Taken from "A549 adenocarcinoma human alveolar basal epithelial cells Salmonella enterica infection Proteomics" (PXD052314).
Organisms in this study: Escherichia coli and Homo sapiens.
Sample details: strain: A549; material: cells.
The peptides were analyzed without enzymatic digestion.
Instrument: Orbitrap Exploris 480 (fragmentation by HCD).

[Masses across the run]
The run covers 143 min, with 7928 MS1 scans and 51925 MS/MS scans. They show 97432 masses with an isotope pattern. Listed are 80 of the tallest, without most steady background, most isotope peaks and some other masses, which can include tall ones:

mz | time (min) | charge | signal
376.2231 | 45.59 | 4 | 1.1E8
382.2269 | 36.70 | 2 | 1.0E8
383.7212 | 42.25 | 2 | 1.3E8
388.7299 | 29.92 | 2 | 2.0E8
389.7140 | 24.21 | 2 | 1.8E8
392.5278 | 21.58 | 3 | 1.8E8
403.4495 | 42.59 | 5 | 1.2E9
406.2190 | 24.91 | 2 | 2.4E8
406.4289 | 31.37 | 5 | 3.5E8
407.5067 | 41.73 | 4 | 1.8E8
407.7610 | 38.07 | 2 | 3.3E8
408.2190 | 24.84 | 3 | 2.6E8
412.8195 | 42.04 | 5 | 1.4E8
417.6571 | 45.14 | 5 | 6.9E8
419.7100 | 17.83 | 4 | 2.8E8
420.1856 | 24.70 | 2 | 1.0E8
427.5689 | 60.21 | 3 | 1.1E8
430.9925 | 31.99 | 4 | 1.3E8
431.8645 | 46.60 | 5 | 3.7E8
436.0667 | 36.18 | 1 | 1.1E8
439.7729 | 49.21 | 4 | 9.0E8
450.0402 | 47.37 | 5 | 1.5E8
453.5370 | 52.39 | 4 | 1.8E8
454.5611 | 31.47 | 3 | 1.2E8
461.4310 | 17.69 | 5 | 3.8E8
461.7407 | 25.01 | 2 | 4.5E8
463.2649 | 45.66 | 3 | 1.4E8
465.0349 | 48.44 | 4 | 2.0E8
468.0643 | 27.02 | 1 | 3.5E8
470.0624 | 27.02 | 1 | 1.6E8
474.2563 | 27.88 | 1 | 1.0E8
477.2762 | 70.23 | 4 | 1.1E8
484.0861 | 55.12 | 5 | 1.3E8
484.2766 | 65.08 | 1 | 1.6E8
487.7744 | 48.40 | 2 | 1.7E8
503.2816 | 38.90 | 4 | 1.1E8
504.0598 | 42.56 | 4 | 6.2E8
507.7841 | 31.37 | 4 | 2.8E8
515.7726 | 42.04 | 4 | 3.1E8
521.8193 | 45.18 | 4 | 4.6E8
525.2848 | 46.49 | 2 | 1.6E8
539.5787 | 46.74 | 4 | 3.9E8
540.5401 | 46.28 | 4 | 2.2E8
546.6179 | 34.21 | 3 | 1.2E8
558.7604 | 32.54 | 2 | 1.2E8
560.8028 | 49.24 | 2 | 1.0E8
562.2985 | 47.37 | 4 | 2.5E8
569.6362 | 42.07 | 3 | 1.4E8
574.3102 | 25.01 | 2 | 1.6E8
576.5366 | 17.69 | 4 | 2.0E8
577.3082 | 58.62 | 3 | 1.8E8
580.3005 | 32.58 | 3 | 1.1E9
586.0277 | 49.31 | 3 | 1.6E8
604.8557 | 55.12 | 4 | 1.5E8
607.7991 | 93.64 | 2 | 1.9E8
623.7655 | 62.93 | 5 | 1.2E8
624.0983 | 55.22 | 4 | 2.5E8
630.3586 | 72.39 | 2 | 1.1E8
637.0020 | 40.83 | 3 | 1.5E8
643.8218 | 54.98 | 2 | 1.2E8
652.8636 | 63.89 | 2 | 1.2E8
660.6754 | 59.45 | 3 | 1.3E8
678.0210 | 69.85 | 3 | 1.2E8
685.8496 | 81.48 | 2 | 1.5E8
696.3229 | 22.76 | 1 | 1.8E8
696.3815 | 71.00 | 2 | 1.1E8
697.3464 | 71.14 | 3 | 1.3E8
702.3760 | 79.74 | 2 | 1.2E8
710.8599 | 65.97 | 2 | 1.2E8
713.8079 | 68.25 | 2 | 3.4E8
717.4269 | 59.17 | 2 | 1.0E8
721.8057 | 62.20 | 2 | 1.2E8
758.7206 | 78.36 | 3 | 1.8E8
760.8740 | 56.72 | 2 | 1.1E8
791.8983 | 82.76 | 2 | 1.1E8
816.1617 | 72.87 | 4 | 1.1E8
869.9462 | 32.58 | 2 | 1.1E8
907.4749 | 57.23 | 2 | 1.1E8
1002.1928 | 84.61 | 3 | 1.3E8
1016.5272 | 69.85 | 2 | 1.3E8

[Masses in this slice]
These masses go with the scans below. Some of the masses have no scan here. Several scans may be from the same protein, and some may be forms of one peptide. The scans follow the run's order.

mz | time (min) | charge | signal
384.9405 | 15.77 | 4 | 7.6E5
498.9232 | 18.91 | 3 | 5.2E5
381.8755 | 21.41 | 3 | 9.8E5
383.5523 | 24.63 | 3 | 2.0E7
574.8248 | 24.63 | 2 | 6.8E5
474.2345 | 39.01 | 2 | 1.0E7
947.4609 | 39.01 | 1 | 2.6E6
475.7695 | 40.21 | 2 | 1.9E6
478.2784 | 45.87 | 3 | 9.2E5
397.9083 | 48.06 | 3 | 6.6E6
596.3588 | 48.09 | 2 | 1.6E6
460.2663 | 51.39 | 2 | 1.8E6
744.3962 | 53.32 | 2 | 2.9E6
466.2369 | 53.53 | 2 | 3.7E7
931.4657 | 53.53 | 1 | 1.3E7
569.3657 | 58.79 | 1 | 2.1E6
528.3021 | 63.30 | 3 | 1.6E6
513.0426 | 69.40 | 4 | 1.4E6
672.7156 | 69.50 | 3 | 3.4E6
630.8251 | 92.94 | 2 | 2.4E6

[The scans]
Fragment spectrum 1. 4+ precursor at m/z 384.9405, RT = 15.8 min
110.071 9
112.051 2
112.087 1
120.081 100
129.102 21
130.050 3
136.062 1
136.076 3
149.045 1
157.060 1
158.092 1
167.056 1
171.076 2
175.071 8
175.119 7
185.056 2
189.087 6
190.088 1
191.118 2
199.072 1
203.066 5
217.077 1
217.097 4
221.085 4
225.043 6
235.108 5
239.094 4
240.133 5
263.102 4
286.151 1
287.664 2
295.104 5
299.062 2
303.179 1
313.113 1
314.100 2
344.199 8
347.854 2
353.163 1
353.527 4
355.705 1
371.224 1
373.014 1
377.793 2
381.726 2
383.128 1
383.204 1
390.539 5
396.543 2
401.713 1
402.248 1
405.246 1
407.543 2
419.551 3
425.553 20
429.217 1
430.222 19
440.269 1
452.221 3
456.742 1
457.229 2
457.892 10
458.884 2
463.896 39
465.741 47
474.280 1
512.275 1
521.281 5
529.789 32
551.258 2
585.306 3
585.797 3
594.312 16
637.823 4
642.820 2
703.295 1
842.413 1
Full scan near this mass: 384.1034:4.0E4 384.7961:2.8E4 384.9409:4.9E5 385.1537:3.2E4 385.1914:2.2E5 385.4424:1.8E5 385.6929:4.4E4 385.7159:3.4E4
Fragment assignments: 120.08 Imm-F; 465.74 y(8)++; 463.90 y(12)+++; 529.79 y(9)++; 425.55 y(11)+++; 430.22 y(7)++; 594.31 y(10)++; 175.07 int(DS-CO); 344.20 y(5)++; 175.12 y(1); 203.07 int(DS); 235.11 a(2); 521.28 y(9)-NH3++; 353.53 y(9)+++; 263.10 b(2); 637.82 y(11)++; 585.80 y(10)-NH3++; 585.31 y(10)-H2O++; 185.06 int(DS-H2O); 396.54 y(10)+++; 457.23 y(8)-NH3++; 158.09 y(1)-NH3; 842.41 y(7)-NH3; 112.09 Imm-R-NH3; 303.18 y(2); 402.25 y(3); 401.71 y(6)++; 286.15 y(2)-NH3
First choice: FDSEKAGDREVQR - confident, 99%
Source protein: 26S proteasome regulatory subunit 6A (PSMC3, P17980)

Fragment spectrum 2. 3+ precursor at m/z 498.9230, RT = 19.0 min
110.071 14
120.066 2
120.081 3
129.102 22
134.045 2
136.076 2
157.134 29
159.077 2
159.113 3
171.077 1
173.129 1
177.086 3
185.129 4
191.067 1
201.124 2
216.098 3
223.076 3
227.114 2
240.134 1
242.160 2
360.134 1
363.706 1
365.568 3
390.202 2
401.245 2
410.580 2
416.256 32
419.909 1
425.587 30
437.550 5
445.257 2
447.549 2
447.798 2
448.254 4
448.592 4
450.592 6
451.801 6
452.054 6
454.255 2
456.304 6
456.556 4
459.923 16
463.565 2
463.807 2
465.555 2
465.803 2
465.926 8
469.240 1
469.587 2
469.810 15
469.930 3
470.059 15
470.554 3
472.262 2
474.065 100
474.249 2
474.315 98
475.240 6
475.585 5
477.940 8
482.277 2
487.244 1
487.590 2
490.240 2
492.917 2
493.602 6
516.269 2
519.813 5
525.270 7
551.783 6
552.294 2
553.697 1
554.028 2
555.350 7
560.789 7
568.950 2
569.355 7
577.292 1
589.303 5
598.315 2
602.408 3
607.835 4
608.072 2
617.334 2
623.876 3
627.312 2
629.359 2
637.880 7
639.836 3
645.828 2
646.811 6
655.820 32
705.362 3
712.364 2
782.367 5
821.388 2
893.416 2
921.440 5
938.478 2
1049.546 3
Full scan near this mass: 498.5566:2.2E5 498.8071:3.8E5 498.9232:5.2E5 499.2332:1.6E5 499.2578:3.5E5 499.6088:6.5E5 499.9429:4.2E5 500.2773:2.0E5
Fragment assignments: 655.82 y(12)++; 157.13 a(2); 646.81 y(12)-H2O++; 437.55 y(12)+++; 185.13 b(2); 120.08 Imm-F; 627.31 y(11)++; 390.20 y(4); 134.05 y(1); 492.92 precursor-H2O+++; 617.33 b(11)++; 712.36 y(13)++; 191.07 y(2)
First choice: AIGTKRFDSEKAGD - fairly confident, 90%
Source protein: 26S proteasome regulatory subunit 6A (PSMC3, P17980)

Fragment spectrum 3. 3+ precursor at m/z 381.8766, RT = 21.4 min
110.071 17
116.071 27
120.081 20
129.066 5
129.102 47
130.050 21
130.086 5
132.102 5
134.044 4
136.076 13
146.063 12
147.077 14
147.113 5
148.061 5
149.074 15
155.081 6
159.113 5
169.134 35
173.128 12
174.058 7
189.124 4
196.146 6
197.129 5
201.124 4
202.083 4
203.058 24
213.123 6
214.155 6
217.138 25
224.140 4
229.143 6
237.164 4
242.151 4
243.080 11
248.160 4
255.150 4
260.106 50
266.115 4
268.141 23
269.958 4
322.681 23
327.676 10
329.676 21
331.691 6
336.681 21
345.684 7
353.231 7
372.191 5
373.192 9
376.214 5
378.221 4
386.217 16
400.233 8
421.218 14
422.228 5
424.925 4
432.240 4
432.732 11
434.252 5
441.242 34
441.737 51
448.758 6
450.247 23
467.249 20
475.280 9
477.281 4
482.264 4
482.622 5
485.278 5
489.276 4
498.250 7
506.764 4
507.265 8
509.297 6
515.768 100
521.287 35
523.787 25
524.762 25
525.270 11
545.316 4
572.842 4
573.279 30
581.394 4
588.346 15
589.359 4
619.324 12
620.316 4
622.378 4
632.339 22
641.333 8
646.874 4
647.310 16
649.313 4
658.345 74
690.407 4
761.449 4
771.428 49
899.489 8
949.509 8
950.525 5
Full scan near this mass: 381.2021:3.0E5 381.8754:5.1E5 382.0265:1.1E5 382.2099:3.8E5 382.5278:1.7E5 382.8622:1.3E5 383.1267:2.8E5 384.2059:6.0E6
Fragment assignments: 515.77 y(8)++; 658.35 y(5); 441.74 y(7)-NH3++; 771.43 y(6); 521.29 y(4); 441.24 y(7)-H2O++; 217.14 a(2); 450.25 y(7)++; 329.68 y(5)++; 110.07 Imm-H; 386.22 y(6)++; 373.19 b(3); 899.49 y(7); 509.30 int(HSRK); 434.25 y(3); 506.76 y(8)-H2O++
First choice: IMQIHSRKM - fairly confident, 95%
Source protein: 26S proteasome regulatory subunit 6A (PSMC3, P17980)

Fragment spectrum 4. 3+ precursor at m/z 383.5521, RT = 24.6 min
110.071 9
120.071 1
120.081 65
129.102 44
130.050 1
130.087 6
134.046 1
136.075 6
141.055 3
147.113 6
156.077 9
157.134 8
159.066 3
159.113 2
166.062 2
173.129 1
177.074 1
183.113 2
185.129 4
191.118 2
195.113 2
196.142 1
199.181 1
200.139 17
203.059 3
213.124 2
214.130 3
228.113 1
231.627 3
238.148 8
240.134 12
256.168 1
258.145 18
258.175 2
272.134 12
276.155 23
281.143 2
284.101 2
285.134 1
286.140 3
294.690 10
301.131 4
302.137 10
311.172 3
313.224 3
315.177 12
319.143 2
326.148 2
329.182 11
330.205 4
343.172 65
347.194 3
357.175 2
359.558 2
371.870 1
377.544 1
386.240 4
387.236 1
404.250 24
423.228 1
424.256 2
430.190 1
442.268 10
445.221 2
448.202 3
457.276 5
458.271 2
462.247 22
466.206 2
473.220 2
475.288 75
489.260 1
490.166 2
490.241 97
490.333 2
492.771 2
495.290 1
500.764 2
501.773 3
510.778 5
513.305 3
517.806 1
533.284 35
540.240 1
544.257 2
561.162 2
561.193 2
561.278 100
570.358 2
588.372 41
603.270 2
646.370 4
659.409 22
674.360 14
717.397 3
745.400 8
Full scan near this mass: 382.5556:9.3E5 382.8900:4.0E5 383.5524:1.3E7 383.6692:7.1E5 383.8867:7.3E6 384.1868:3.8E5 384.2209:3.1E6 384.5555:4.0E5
Fragment assignments: 561.28 b(5); 490.24 b(4); 475.29 y(4); 120.08 Imm-F; 343.17 b(3); 129.10 y(1)-H2O; 588.37 y(5); 533.28 a(5); 404.25 y(3); 276.16 y(2); 659.41 y(6); 462.25 a(4); 258.15 y(2)-H2O; 200.14 int(AK); 674.36 b(6); 272.13 b(2); 315.18 a(3); 329.18 int(AKE); 442.27 int(LAKE); 294.69 y(5)++; 745.40 b(7); 157.13 int(AL-CO); 238.15 y(4)++; 147.11 y(1); 130.09 y(1)-NH3; 457.28 y(4)-H2O; 646.37 a(6); 185.13 int(AL); 330.21 y(6)++; 386.24 y(3)-H2O; 313.22 int(LAK); 311.17 int(AKE-H2O); 501.77 b(9)++; 544.26 b(5)-NH3; 492.77 b(9)-H2O++; 281.14 b(5)++; 326.15 b(3)-NH3; 570.36 y(5)-H2O; 377.54 precursor-H2O+++
First choice: RDAFALAKEK - confident, 99%
Source protein: 26S proteasome regulatory subunit 6A (PSMC3, P17980)

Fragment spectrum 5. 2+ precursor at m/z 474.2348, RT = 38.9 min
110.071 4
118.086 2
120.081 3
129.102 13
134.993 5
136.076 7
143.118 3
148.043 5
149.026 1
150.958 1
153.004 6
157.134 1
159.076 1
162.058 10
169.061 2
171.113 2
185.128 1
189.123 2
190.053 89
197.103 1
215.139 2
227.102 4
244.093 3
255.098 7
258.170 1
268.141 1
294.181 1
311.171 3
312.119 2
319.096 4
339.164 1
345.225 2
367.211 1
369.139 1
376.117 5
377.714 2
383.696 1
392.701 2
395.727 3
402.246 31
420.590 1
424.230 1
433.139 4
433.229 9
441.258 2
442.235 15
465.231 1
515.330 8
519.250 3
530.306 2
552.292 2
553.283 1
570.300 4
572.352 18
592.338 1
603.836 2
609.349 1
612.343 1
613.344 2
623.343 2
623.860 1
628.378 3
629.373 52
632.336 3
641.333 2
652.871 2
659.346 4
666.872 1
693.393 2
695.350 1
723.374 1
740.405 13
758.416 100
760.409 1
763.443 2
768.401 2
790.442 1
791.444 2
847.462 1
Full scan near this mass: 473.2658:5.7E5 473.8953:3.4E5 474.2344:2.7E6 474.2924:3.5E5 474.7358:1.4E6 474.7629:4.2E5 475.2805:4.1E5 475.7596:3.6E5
Fragment assignments: 758.42 y(8); 190.05 b(1); 629.37 y(7); 402.25 y(4); 572.35 y(6); 442.24 precursor-CH4SO++; 740.41 y(8)-H2O; 162.06 a(1); 515.33 y(5); 255.10 b(2)-CH4SO; 376.12 b(3); 433.14 b(4); 319.10 b(2); 244.09 int(EGG); 189.12 y(2); 118.09 y(1); 345.23 y(3); 312.12 b(3)-CH4SO; 171.11 y(2)-H2O; 258.17 y(5)++; 369.14 b(4)-CH4SO; 695.35 b(7)-CH4SO; 612.34 y(7)-NH3; 465.23 precursor-H2O++
First choice: [+42.0106]-M[+15.9949]EGGLGRAV - confident, 99%
Source protein: Sepiapterin reductase (SPR, P35270)

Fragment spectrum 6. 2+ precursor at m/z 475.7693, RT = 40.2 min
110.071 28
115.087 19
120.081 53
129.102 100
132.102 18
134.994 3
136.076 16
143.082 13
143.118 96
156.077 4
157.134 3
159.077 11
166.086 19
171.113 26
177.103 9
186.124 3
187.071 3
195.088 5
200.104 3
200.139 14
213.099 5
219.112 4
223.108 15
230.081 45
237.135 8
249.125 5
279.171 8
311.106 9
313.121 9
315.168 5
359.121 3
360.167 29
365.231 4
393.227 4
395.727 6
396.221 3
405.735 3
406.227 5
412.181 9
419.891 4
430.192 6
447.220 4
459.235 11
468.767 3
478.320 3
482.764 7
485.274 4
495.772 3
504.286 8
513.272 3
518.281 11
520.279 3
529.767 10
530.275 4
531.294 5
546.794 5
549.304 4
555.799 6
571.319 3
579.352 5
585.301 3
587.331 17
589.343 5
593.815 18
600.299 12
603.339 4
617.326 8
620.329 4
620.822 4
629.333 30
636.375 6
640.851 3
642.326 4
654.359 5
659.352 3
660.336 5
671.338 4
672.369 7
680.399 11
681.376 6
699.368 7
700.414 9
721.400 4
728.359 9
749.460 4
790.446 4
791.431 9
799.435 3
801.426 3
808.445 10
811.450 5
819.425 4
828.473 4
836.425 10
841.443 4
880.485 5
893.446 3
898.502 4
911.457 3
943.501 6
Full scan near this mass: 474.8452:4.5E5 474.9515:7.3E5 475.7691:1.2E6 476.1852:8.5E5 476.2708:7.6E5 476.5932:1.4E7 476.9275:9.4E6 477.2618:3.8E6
Fragment assignments: 120.08 Imm-F; 115.09 a(2); 132.10 y(1); 143.08 b(2); 680.40 y(6); 791.43 y(7)-NH3; 279.17 y(2); 672.37 b(7); 395.73 y(7)-H2O++; 654.36 b(7)-H2O; 579.35 y(5); 790.45 y(7)-H2O; 396.22 y(7)-NH3++; 571.32 b(6); 801.43 b(8)-H2O
First choice: AAQTKATFL - confident, 99%
Source protein: 26S proteasome regulatory subunit 6A (PSMC3, P17980)
Probable second peptide in the scan: GLAKDDQLKVHGF (3+, m/z 476.59): 166.09 y(1); 171.11 b(2); 223.11 y(2); 360.17 y(3); 459.24 y(4); 485.27 b(5); 587.33 y(5); 600.30 b(6); 700.41 y(6); 728.36 b(7); 828.47 y(7); 841.44 b(8); 943.50 y(8)

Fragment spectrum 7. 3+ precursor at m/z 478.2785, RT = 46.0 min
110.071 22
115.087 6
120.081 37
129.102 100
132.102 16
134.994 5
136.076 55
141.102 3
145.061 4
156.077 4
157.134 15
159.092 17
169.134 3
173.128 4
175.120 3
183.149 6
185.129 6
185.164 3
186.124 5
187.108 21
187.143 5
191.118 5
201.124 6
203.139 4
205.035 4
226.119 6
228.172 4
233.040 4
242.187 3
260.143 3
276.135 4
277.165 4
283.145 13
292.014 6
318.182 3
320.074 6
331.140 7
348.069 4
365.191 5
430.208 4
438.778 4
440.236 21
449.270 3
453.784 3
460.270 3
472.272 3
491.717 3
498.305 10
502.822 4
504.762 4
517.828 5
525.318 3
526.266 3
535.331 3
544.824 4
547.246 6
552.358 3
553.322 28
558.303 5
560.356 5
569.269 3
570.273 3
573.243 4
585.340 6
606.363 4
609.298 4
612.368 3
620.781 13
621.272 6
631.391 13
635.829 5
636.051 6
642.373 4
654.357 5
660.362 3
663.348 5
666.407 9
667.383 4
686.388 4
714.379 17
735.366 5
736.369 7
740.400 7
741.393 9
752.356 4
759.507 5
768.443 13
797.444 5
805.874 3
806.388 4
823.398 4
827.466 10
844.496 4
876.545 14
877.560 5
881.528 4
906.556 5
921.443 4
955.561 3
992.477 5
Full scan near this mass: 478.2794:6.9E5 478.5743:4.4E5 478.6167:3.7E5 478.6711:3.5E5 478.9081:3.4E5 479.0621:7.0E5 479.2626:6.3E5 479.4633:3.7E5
Fragment assignments: 714.38 b(6); 498.31 b(4); 827.47 b(7); 585.34 b(5); 365.19 y(3); 606.36 y(5); 686.39 a(6); 472.27 precursor-H2O+++; 955.56 b(8)
First choice: RLLDSEIKIMKS - fairly confident, 90%
Source protein: 26S proteasome regulatory subunit 6A (PSMC3, P17980)
Probable second peptide in the scan: SGWVKPIIIGRHA (3+, m/z 478.62): 145.06 b(2); 331.14 b(3); 430.21 b(4); 440.24 y(4); 553.32 y(5); 558.30 b(5); 666.41 y(6); 768.44 b(7); 876.55 y(8); 881.53 b(8)

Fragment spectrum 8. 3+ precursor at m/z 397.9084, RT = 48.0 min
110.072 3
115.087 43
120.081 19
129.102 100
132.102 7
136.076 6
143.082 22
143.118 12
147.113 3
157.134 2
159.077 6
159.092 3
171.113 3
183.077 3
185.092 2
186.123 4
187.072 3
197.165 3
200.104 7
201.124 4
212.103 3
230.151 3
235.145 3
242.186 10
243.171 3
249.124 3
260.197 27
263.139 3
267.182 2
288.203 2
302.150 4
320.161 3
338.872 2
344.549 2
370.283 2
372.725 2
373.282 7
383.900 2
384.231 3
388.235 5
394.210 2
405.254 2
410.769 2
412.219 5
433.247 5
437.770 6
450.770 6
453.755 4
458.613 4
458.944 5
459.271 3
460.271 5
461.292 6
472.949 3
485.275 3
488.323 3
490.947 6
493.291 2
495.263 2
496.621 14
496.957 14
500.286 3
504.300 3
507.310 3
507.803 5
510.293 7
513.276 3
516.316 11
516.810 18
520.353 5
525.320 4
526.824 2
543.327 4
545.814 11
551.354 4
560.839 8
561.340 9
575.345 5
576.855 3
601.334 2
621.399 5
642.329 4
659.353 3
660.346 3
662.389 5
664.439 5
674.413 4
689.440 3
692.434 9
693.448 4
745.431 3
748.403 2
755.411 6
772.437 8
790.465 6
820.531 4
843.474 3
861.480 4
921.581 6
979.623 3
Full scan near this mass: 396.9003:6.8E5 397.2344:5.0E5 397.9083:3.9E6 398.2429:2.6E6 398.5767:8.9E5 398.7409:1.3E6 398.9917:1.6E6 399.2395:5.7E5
Relative to scan 6, the neutral mass is about 241.18 Da heavier. Recurring here: scan 6's b(2) and y(1). Shifted by that mass: scan 6's y(2) to 520.35 (y(4) here), y(5) to 820.53 (y(7) here), y(6) to 921.58 (y(8) here).
Fragment assignments: 115.09 a(2); 260.20 y(2); 143.08 b(2); 120.08 Imm-F; 516.81 y(9)-NH3++; 516.32 y(9)-H2O++; 242.19 y(2)-H2O; 692.43 y(6); 561.34 y(10)++ isotope; 560.84 y(10)++; 132.10 y(1); 373.28 y(3); 921.58 y(8); 461.29 y(8)++; 621.40 y(5); 520.35 y(4); 433.25 int(ATFL); 820.53 y(7); 302.15 int(ATF-H2O); 525.32 y(9)++; 320.16 int(ATF); 243.17 y(2)-NH3; 500.29 b(5); 410.77 y(7)++
First choice: AAQTKATFLKL - confident, 99%
Source protein: 26S proteasome regulatory subunit 6A (PSMC3, P17980)

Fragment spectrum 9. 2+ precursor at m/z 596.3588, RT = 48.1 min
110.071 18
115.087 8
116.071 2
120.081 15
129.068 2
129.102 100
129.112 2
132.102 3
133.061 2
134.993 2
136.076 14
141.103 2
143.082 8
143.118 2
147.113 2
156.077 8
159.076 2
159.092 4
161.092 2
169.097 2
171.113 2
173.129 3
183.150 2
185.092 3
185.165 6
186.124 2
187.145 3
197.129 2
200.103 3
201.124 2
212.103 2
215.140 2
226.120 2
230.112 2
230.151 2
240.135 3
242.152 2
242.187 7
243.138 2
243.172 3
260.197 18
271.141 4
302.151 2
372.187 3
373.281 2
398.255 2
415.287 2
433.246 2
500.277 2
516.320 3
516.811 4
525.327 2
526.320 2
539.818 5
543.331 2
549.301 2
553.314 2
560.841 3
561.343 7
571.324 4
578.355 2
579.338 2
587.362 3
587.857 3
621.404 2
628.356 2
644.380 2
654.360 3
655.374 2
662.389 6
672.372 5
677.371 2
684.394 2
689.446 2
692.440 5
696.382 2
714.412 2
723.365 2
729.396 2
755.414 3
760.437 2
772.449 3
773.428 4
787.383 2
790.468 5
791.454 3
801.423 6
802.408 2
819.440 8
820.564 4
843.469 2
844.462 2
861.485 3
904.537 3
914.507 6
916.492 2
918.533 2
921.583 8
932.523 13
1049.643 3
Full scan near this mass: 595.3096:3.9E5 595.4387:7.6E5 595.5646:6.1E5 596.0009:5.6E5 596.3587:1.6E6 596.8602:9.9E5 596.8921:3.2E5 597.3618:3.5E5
Same neutral mass as scan 8, in a different charge state and at about the same time. Shared peaks include scan 8's y(1), y(2), y(3), y(5), y(6), y(8), y(9)++ and y(10)++.
Fragment assignments: 260.20 y(2); 120.08 Imm-F; 932.52 b(9); 819.44 b(8); 115.09 a(2); 921.58 y(8); 143.08 b(2); 242.19 y(2)-H2O; 914.51 b(9)-H2O; 801.42 b(8)-H2O; 672.37 b(7); 692.44 y(6); 516.81 y(9)-NH3++; 271.14 b(3); 571.32 b(6); 372.19 b(4); 132.10 y(1); 560.84 y(10)++; 516.32 y(9)-H2O++; 587.36 precursor-H2O++; 243.17 y(2)-NH3; 904.54 y(8)-NH3; 1049.64 y(9); 587.86 precursor-NH3++; 654.36 b(7)-H2O; 525.33 y(9)++; 433.25 int(ATFL); 802.41 b(8)-NH3; 553.31 b(6)-H2O; 373.28 y(3); 621.40 y(5); 500.28 b(5)
First choice: AAQTKATFLKL - confident, 99%
Source protein: 26S proteasome regulatory subunit 6A (PSMC3, P17980)

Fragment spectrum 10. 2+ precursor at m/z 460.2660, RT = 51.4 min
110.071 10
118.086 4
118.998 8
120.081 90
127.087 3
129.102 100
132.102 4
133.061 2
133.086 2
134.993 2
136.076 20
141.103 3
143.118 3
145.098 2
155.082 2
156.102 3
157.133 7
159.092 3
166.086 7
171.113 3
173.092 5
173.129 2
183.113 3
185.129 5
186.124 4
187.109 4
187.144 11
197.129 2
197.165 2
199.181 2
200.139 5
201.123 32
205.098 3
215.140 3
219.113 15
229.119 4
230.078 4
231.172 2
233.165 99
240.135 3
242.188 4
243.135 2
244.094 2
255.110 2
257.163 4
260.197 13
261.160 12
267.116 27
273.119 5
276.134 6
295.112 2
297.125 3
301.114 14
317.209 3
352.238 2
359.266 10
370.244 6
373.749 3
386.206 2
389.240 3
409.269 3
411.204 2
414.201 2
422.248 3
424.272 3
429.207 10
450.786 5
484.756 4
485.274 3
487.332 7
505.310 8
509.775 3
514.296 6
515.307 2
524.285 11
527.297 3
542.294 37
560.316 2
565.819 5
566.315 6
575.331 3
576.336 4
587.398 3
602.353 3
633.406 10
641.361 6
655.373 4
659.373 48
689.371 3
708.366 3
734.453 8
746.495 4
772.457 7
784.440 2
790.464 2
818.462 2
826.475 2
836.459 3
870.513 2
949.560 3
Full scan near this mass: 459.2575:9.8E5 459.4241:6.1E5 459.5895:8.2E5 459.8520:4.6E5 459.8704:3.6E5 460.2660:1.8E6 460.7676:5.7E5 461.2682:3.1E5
Fragment assignments: 233.17 a(2); 120.08 Imm-F; 659.37 y(7); 301.11 int(GDGA); 261.16 b(2); 359.27 y(3); 772.46 y(8); 370.24 int(GAKL); 641.36 y(7)-H2O; 230.08 int(GDG); 118.09 y(1); 257.16 int(GAK); 602.35 y(6); 689.37 b(7); 231.17 y(2); 784.44 b(8)-H2O; 244.09 int(DGA)
First choice: FIGDGAKLV - confident, 99%
Source protein: 26S proteasome regulatory subunit 6A (PSMC3, P17980)

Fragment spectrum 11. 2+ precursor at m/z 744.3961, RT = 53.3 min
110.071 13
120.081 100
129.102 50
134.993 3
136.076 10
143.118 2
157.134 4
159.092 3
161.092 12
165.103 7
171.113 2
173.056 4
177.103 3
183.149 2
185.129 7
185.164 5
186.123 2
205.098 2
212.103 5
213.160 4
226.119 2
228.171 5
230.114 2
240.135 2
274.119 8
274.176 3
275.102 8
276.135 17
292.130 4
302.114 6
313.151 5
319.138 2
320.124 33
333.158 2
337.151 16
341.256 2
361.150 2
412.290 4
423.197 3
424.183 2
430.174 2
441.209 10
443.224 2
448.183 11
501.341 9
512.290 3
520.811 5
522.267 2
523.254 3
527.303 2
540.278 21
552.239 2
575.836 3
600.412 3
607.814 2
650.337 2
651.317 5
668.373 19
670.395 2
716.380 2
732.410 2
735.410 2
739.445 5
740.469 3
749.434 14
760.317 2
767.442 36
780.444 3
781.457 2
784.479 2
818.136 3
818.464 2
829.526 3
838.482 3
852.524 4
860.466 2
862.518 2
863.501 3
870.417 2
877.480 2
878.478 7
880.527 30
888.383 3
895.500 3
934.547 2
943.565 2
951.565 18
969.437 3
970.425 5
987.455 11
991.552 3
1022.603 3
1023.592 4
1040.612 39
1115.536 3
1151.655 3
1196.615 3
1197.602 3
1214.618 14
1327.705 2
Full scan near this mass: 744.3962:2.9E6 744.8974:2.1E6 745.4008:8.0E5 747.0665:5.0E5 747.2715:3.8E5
Fragment assignments: 120.08 Imm-F; 1040.61 y(10); 320.12 b(3); 540.28 int(PNTQV); 668.37 int(PNTQVK); 276.14 int(FQ); 1214.62 b(11); 161.09 y(2); 448.18 b(4); 987.46 b(9); 441.21 int(QPNT); 501.34 y(5); 185.13 int(IA); 302.11 b(3)-H2O; 970.43 b(9)-NH3; 212.10 int(PN); 185.16 int(VI-CO); 313.15 int(PNT); 228.17 int(VK); 520.81 y(10)++; 173.06 b(2); 157.13 int(IA-CO); 213.16 int(VI); 1023.59 y(10)-NH3; 412.29 int(KVIA); 292.13 a(3); 600.41 y(6); 888.38 b(8); 1197.60 b(11)-NH3; 969.44 b(9)-H2O; 274.18 y(3); 1196.62 b(11)-H2O; 575.84 y(11)-H2O++; 177.10 int(GF-CO); 1022.60 y(10)-H2O; 829.53 y(8); 512.29 y(10)-NH3++; 1151.66 y(11)-NH3; 205.10 int(GF); 430.17 b(4)-H2O; 1327.71 b(12); 943.57 y(9); 341.26 int(KVI); 230.11 int(TQ); 443.22 int(NTQV); 607.81 b(11)++; 333.16 int(GFQ); 226.12 int(QP)
First choice: DGFQPNTQVKVIAA - confident, 99%
Source protein: 26S proteasome regulatory subunit 6A (PSMC3, P17980)

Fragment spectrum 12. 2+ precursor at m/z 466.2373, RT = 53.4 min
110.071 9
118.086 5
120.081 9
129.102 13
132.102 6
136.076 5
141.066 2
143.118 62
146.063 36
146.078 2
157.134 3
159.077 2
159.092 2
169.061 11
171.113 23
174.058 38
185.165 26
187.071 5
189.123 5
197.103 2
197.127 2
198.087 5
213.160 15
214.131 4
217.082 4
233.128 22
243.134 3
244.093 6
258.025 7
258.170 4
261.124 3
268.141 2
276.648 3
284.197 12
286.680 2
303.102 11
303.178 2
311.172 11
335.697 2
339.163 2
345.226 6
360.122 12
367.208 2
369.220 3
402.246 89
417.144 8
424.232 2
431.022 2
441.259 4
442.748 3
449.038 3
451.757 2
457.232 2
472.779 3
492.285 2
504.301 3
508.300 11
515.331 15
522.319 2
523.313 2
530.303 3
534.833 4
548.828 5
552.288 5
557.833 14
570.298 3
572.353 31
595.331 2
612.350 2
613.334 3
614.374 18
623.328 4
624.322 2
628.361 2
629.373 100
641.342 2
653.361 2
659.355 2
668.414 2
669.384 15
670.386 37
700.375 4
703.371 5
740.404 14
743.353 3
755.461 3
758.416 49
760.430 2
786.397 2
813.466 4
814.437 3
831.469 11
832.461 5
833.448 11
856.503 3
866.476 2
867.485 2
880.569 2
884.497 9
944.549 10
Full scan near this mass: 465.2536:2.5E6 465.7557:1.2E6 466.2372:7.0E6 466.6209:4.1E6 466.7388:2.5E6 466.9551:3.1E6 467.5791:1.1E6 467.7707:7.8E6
Against scan 5, the neutral mass is about 16.00 Da lighter. Shared peaks include scan 5's y(2), y(3), y(4), y(5), y(5)++, y(6), y(7) and y(8). Moved by the same mass: scan 5's b(1) to 174.06, b(2) to 303.10, b(3) to 360.12, b(4) to 417.14.
Fragment assignments: 629.37 y(7); 402.25 y(4); 758.42 y(8); 174.06 b(1); 146.06 a(1); 572.35 y(6); 171.11 y(2)-H2O; 515.33 y(5); 740.40 y(8)-H2O; 360.12 b(3); 169.06 int(EG-H2O); 303.10 b(2); 417.14 b(4); 345.23 y(3); 244.09 int(EGG); 118.09 y(1); 187.07 int(EG); 189.12 y(2); 258.17 y(5)++; 214.13 int(GR); 743.35 b(7); 612.35 y(7)-NH3; 286.68 y(6)++; 457.23 precursor-H2O++; 159.08 int(EG-CO)
First choice: [+42.0106]-MEGGLGRAV - confident, 99%
Source protein: Sepiapterin reductase (SPR, P35270)

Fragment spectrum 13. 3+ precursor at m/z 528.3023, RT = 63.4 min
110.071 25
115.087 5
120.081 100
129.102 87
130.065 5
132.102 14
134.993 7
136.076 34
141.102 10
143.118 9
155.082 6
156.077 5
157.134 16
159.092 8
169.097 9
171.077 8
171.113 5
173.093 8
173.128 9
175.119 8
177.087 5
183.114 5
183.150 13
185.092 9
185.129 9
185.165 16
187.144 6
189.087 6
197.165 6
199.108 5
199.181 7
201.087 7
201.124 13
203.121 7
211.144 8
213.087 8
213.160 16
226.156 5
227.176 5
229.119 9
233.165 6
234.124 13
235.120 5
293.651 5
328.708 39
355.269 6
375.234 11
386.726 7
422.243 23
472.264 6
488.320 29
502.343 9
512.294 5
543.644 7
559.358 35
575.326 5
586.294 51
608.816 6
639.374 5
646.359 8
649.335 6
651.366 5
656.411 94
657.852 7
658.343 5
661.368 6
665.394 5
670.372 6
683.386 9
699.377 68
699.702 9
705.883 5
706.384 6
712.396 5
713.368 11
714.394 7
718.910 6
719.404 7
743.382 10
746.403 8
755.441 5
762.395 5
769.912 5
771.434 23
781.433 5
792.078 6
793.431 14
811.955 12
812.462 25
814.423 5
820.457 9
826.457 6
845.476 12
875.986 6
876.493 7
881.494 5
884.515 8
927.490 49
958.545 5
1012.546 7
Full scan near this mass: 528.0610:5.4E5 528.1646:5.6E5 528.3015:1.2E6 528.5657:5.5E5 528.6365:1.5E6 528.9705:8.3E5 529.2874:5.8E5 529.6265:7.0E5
Fragment assignments: 656.41 y(6); 699.38 b(6); 586.29 b(5); 927.49 b(8); 328.71 y(6)++; 559.36 y(5); 488.32 y(4); 812.46 b(7); 771.43 y(7); 375.23 y(3); 884.52 y(8); 293.65 b(5)++
First choice: TNRVDILDPALLRS - confident, 99%
Source protein: 26S proteasome regulatory subunit 6A (PSMC3, P17980)

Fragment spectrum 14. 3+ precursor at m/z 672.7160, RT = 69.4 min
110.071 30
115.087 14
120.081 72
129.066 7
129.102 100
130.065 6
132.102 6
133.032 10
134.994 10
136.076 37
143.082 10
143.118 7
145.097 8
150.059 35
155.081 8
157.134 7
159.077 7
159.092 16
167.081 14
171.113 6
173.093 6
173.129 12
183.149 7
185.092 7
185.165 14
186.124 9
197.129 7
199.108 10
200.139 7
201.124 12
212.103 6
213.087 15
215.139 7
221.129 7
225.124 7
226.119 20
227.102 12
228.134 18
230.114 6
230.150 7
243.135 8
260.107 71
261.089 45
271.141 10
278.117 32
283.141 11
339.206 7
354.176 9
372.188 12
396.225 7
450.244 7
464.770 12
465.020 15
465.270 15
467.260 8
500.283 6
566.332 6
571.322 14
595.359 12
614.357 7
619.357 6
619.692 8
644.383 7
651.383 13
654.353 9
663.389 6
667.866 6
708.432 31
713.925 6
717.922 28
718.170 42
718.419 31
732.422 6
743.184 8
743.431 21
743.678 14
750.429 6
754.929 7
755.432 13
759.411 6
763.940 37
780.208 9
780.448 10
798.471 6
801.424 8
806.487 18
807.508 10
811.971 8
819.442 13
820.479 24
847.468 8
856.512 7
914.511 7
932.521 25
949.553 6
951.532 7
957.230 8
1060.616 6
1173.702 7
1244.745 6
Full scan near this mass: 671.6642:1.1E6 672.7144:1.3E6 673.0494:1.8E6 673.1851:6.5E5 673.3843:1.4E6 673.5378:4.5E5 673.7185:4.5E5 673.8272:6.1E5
Against scan 9, this peptide measures about 824.42 Da heavier. Shared peaks include that scan's b(2), b(3), b(4), b(5), b(6), b(8) and b(9).
Fragment assignments: 120.08 Imm-F; 260.11 y(2)-H2O; 261.09 y(2)-NH3; 763.94 b(15)++; 150.06 y(1); 278.12 y(2); 932.52 b(9); 820.48 b(16)++; 226.12 int(AGP); 115.09 a(2); 571.32 b(6); 819.44 b(8); 755.43 b(15)-NH3++; 651.38 b(13)++; 372.19 b(4); 283.14 int(GPQ); 271.14 b(3); 143.08 b(2); 354.18 b(4)-H2O; 654.35 b(7)-H2O; 811.97 b(16)-NH3++; 801.42 b(8)-H2O; 614.36 b(12)-NH3++; 754.93 b(15)-H2O++; 914.51 b(9)-H2O; 1173.70 b(11); 396.23 int(GPQL); 339.21 int(PQL); 1244.75 b(12); 566.33 int(PQLVQ); 500.28 b(5); 1060.62 b(10)
First choice: AAQTKATFLKLAGPQLVQM - confident, 99%
Source protein: 26S proteasome regulatory subunit 6A (PSMC3, P17980)

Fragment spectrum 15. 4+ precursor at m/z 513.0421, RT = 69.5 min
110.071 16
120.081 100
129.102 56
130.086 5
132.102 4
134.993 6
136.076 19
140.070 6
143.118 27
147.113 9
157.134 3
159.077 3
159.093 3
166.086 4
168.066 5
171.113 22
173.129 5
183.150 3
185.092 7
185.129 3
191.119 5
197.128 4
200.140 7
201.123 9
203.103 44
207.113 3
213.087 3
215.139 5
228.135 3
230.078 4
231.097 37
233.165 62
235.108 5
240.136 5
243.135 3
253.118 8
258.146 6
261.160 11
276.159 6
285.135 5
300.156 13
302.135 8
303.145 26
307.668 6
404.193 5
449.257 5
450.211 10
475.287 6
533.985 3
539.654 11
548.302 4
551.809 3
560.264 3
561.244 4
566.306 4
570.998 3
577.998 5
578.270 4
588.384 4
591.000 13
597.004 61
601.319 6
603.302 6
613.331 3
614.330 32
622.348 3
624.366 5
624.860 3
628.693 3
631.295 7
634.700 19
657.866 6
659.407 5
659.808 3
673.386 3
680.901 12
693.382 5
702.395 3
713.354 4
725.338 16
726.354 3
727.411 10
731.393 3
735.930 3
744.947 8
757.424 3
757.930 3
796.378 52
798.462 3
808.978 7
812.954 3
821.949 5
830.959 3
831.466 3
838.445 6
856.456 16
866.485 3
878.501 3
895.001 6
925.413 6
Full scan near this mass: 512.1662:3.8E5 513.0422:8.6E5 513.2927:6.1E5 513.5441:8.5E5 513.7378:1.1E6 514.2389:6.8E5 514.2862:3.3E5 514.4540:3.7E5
Against scan 4, this peptide measures about 900.50 Da heavier. The peaks in common include that scan's y(1), y(2), y(4) and y(6). Shifted by that mass, divided by the ion's charge: that scan's b(5)++ to 731.39 (b(14)++ here), y(5)++ to 744.95 (y(13)++ here).
Fragment assignments: 120.08 Imm-F; 233.17 a(2); 597.00 y(17)+++; 129.10 y(1)-H2O; 634.70 y(18)+++; 680.90 y(12)++; 539.65 y(15)+++; 261.16 b(2); 147.11 y(1); 744.95 y(13)++; 808.98 y(15)++; 258.15 y(2)-H2O; 276.16 y(2); 475.29 y(4); 895.00 y(17)++; 578.00 y(16)+++; 130.09 y(1)-NH3; 659.41 y(6); 230.08 int(GDG); 566.31 y(10)-NH3++; 622.35 b(12)++; 731.39 b(14)++; 878.50 b(17)-H2O++; 866.49 y(16)++
First choice: FIGDGAKLVRDAFALAKEK - confident, 99%
Source protein: 26S proteasome regulatory subunit 6A (PSMC3, P17980)
Probable second peptide in the scan: TEAFQFHF (2+, m/z 513.74): 166.09 y(1); 231.10 b(2); 302.14 b(3); 303.15 y(2); 450.21 y(3); 578.27 y(4); 725.34 y(5); 796.38 y(6)

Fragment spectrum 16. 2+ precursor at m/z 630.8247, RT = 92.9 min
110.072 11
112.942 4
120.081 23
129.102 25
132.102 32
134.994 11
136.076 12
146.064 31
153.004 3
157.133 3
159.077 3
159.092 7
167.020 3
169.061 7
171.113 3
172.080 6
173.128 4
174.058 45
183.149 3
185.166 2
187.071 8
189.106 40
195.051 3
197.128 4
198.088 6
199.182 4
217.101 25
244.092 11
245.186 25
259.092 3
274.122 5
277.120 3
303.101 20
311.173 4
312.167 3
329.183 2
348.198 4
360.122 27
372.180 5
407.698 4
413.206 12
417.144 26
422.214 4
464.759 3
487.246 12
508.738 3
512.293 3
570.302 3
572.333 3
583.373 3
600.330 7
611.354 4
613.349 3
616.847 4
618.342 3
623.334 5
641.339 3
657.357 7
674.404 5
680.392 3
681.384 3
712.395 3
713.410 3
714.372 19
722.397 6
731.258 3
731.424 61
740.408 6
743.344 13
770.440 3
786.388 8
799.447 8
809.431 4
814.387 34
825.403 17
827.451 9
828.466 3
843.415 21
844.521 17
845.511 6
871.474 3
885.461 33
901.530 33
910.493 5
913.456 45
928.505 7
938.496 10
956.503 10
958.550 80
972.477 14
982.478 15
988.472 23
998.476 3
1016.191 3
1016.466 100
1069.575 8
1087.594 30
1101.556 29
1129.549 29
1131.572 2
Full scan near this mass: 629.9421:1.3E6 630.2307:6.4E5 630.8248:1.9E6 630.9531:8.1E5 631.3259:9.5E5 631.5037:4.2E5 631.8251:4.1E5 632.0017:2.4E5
Compared with scan 12, the neutral mass is about 329.17 Da heavier. Shared peaks include scan 12's b(1), b(2), b(3), b(4) and b(7). Moved by the same mass: that scan's y(3) to 674.40 (y(6) here), y(4) to 731.42 (y(7) here), y(6) to 901.53 (y(9) here), y(7) to 958.55 (y(10) here), y(8) to 1087.59 (y(11) here).
Fragment assignments: 1016.47 b(10); 958.55 y(10); 731.42 y(7); 174.06 b(1); 913.46 b(9); 189.11 int(CL-CO); 814.39 b(8); 901.53 y(9); 885.46 a(9); 132.10 y(1); 146.06 a(1); 1087.59 y(11); 1129.55 b(11); 1101.56 a(11); 360.12 b(3); 417.14 b(4); 217.10 int(CL); 245.19 y(2); 988.47 a(10); 303.10 b(2); 743.34 b(7); 244.09 int(EGG); 1069.58 y(11)-H2O; 187.07 int(EG); 786.39 a(8); 169.06 int(EG-H2O); 674.40 y(6); 372.18 b(7)++; 274.12 int(AVC); 348.20 y(3); 407.70 b(8)++; 159.08 int(EG-CO); 171.11 int(GL); 508.74 b(10)++
First choice: [+42.0106]-MEGGLGRAVCLL - confident, 99%
Source protein: Sepiapterin reductase (SPR, P35270)

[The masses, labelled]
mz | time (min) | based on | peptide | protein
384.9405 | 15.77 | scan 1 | FDSEKAGDREVQR | PSMC3
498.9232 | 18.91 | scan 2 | AIGTKRFDSEKAGD | PSMC3
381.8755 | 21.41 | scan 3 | IMQIHSRKM | PSMC3
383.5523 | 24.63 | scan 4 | RDAFALAKEK | PSMC3
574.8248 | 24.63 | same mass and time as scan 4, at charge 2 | RDAFALAKEK | PSMC3
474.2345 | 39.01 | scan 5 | [+42.0106]-M[+15.9949]EGGLGRAV | SPR
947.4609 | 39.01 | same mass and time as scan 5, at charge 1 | [+42.0106]-M[+15.9949]EGGLGRAV | SPR
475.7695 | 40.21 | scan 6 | AAQTKATFL | PSMC3
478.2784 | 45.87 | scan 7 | RLLDSEIKIMKS | PSMC3
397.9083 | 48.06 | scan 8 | AAQTKATFLKL | PSMC3
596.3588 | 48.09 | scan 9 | AAQTKATFLKL | PSMC3
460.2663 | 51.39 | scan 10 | FIGDGAKLV | PSMC3
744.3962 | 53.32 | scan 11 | DGFQPNTQVKVIAA | PSMC3
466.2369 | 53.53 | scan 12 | [+42.0106]-MEGGLGRAV | SPR
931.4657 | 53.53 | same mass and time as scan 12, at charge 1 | [+42.0106]-MEGGLGRAV | SPR
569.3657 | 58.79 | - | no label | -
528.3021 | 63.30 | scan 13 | TNRVDILDPALLRS | PSMC3
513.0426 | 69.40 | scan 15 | FIGDGAKLVRDAFALAKEK | PSMC3
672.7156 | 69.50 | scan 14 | AAQTKATFLKLAGPQLVQM | PSMC3
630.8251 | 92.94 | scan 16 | [+42.0106]-MEGGLGRAVCLL | SPR

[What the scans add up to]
- Scans 1, 2, 3, 4, 6, 7, 8, 9, 10, 11, 13, 14 and 15: 12 peptides of 26S proteasome regulatory subunit 6A (PSMC3, P17980). These scans cover residues 46-57, 241-278, 290-308, 318-345 and 365-373 of its 439 residues.
- Scans 5, 12 and 16: 2 peptides of Sepiapterin reductase (SPR, P35270). These scans cover residues 1-12 of its 261 residues.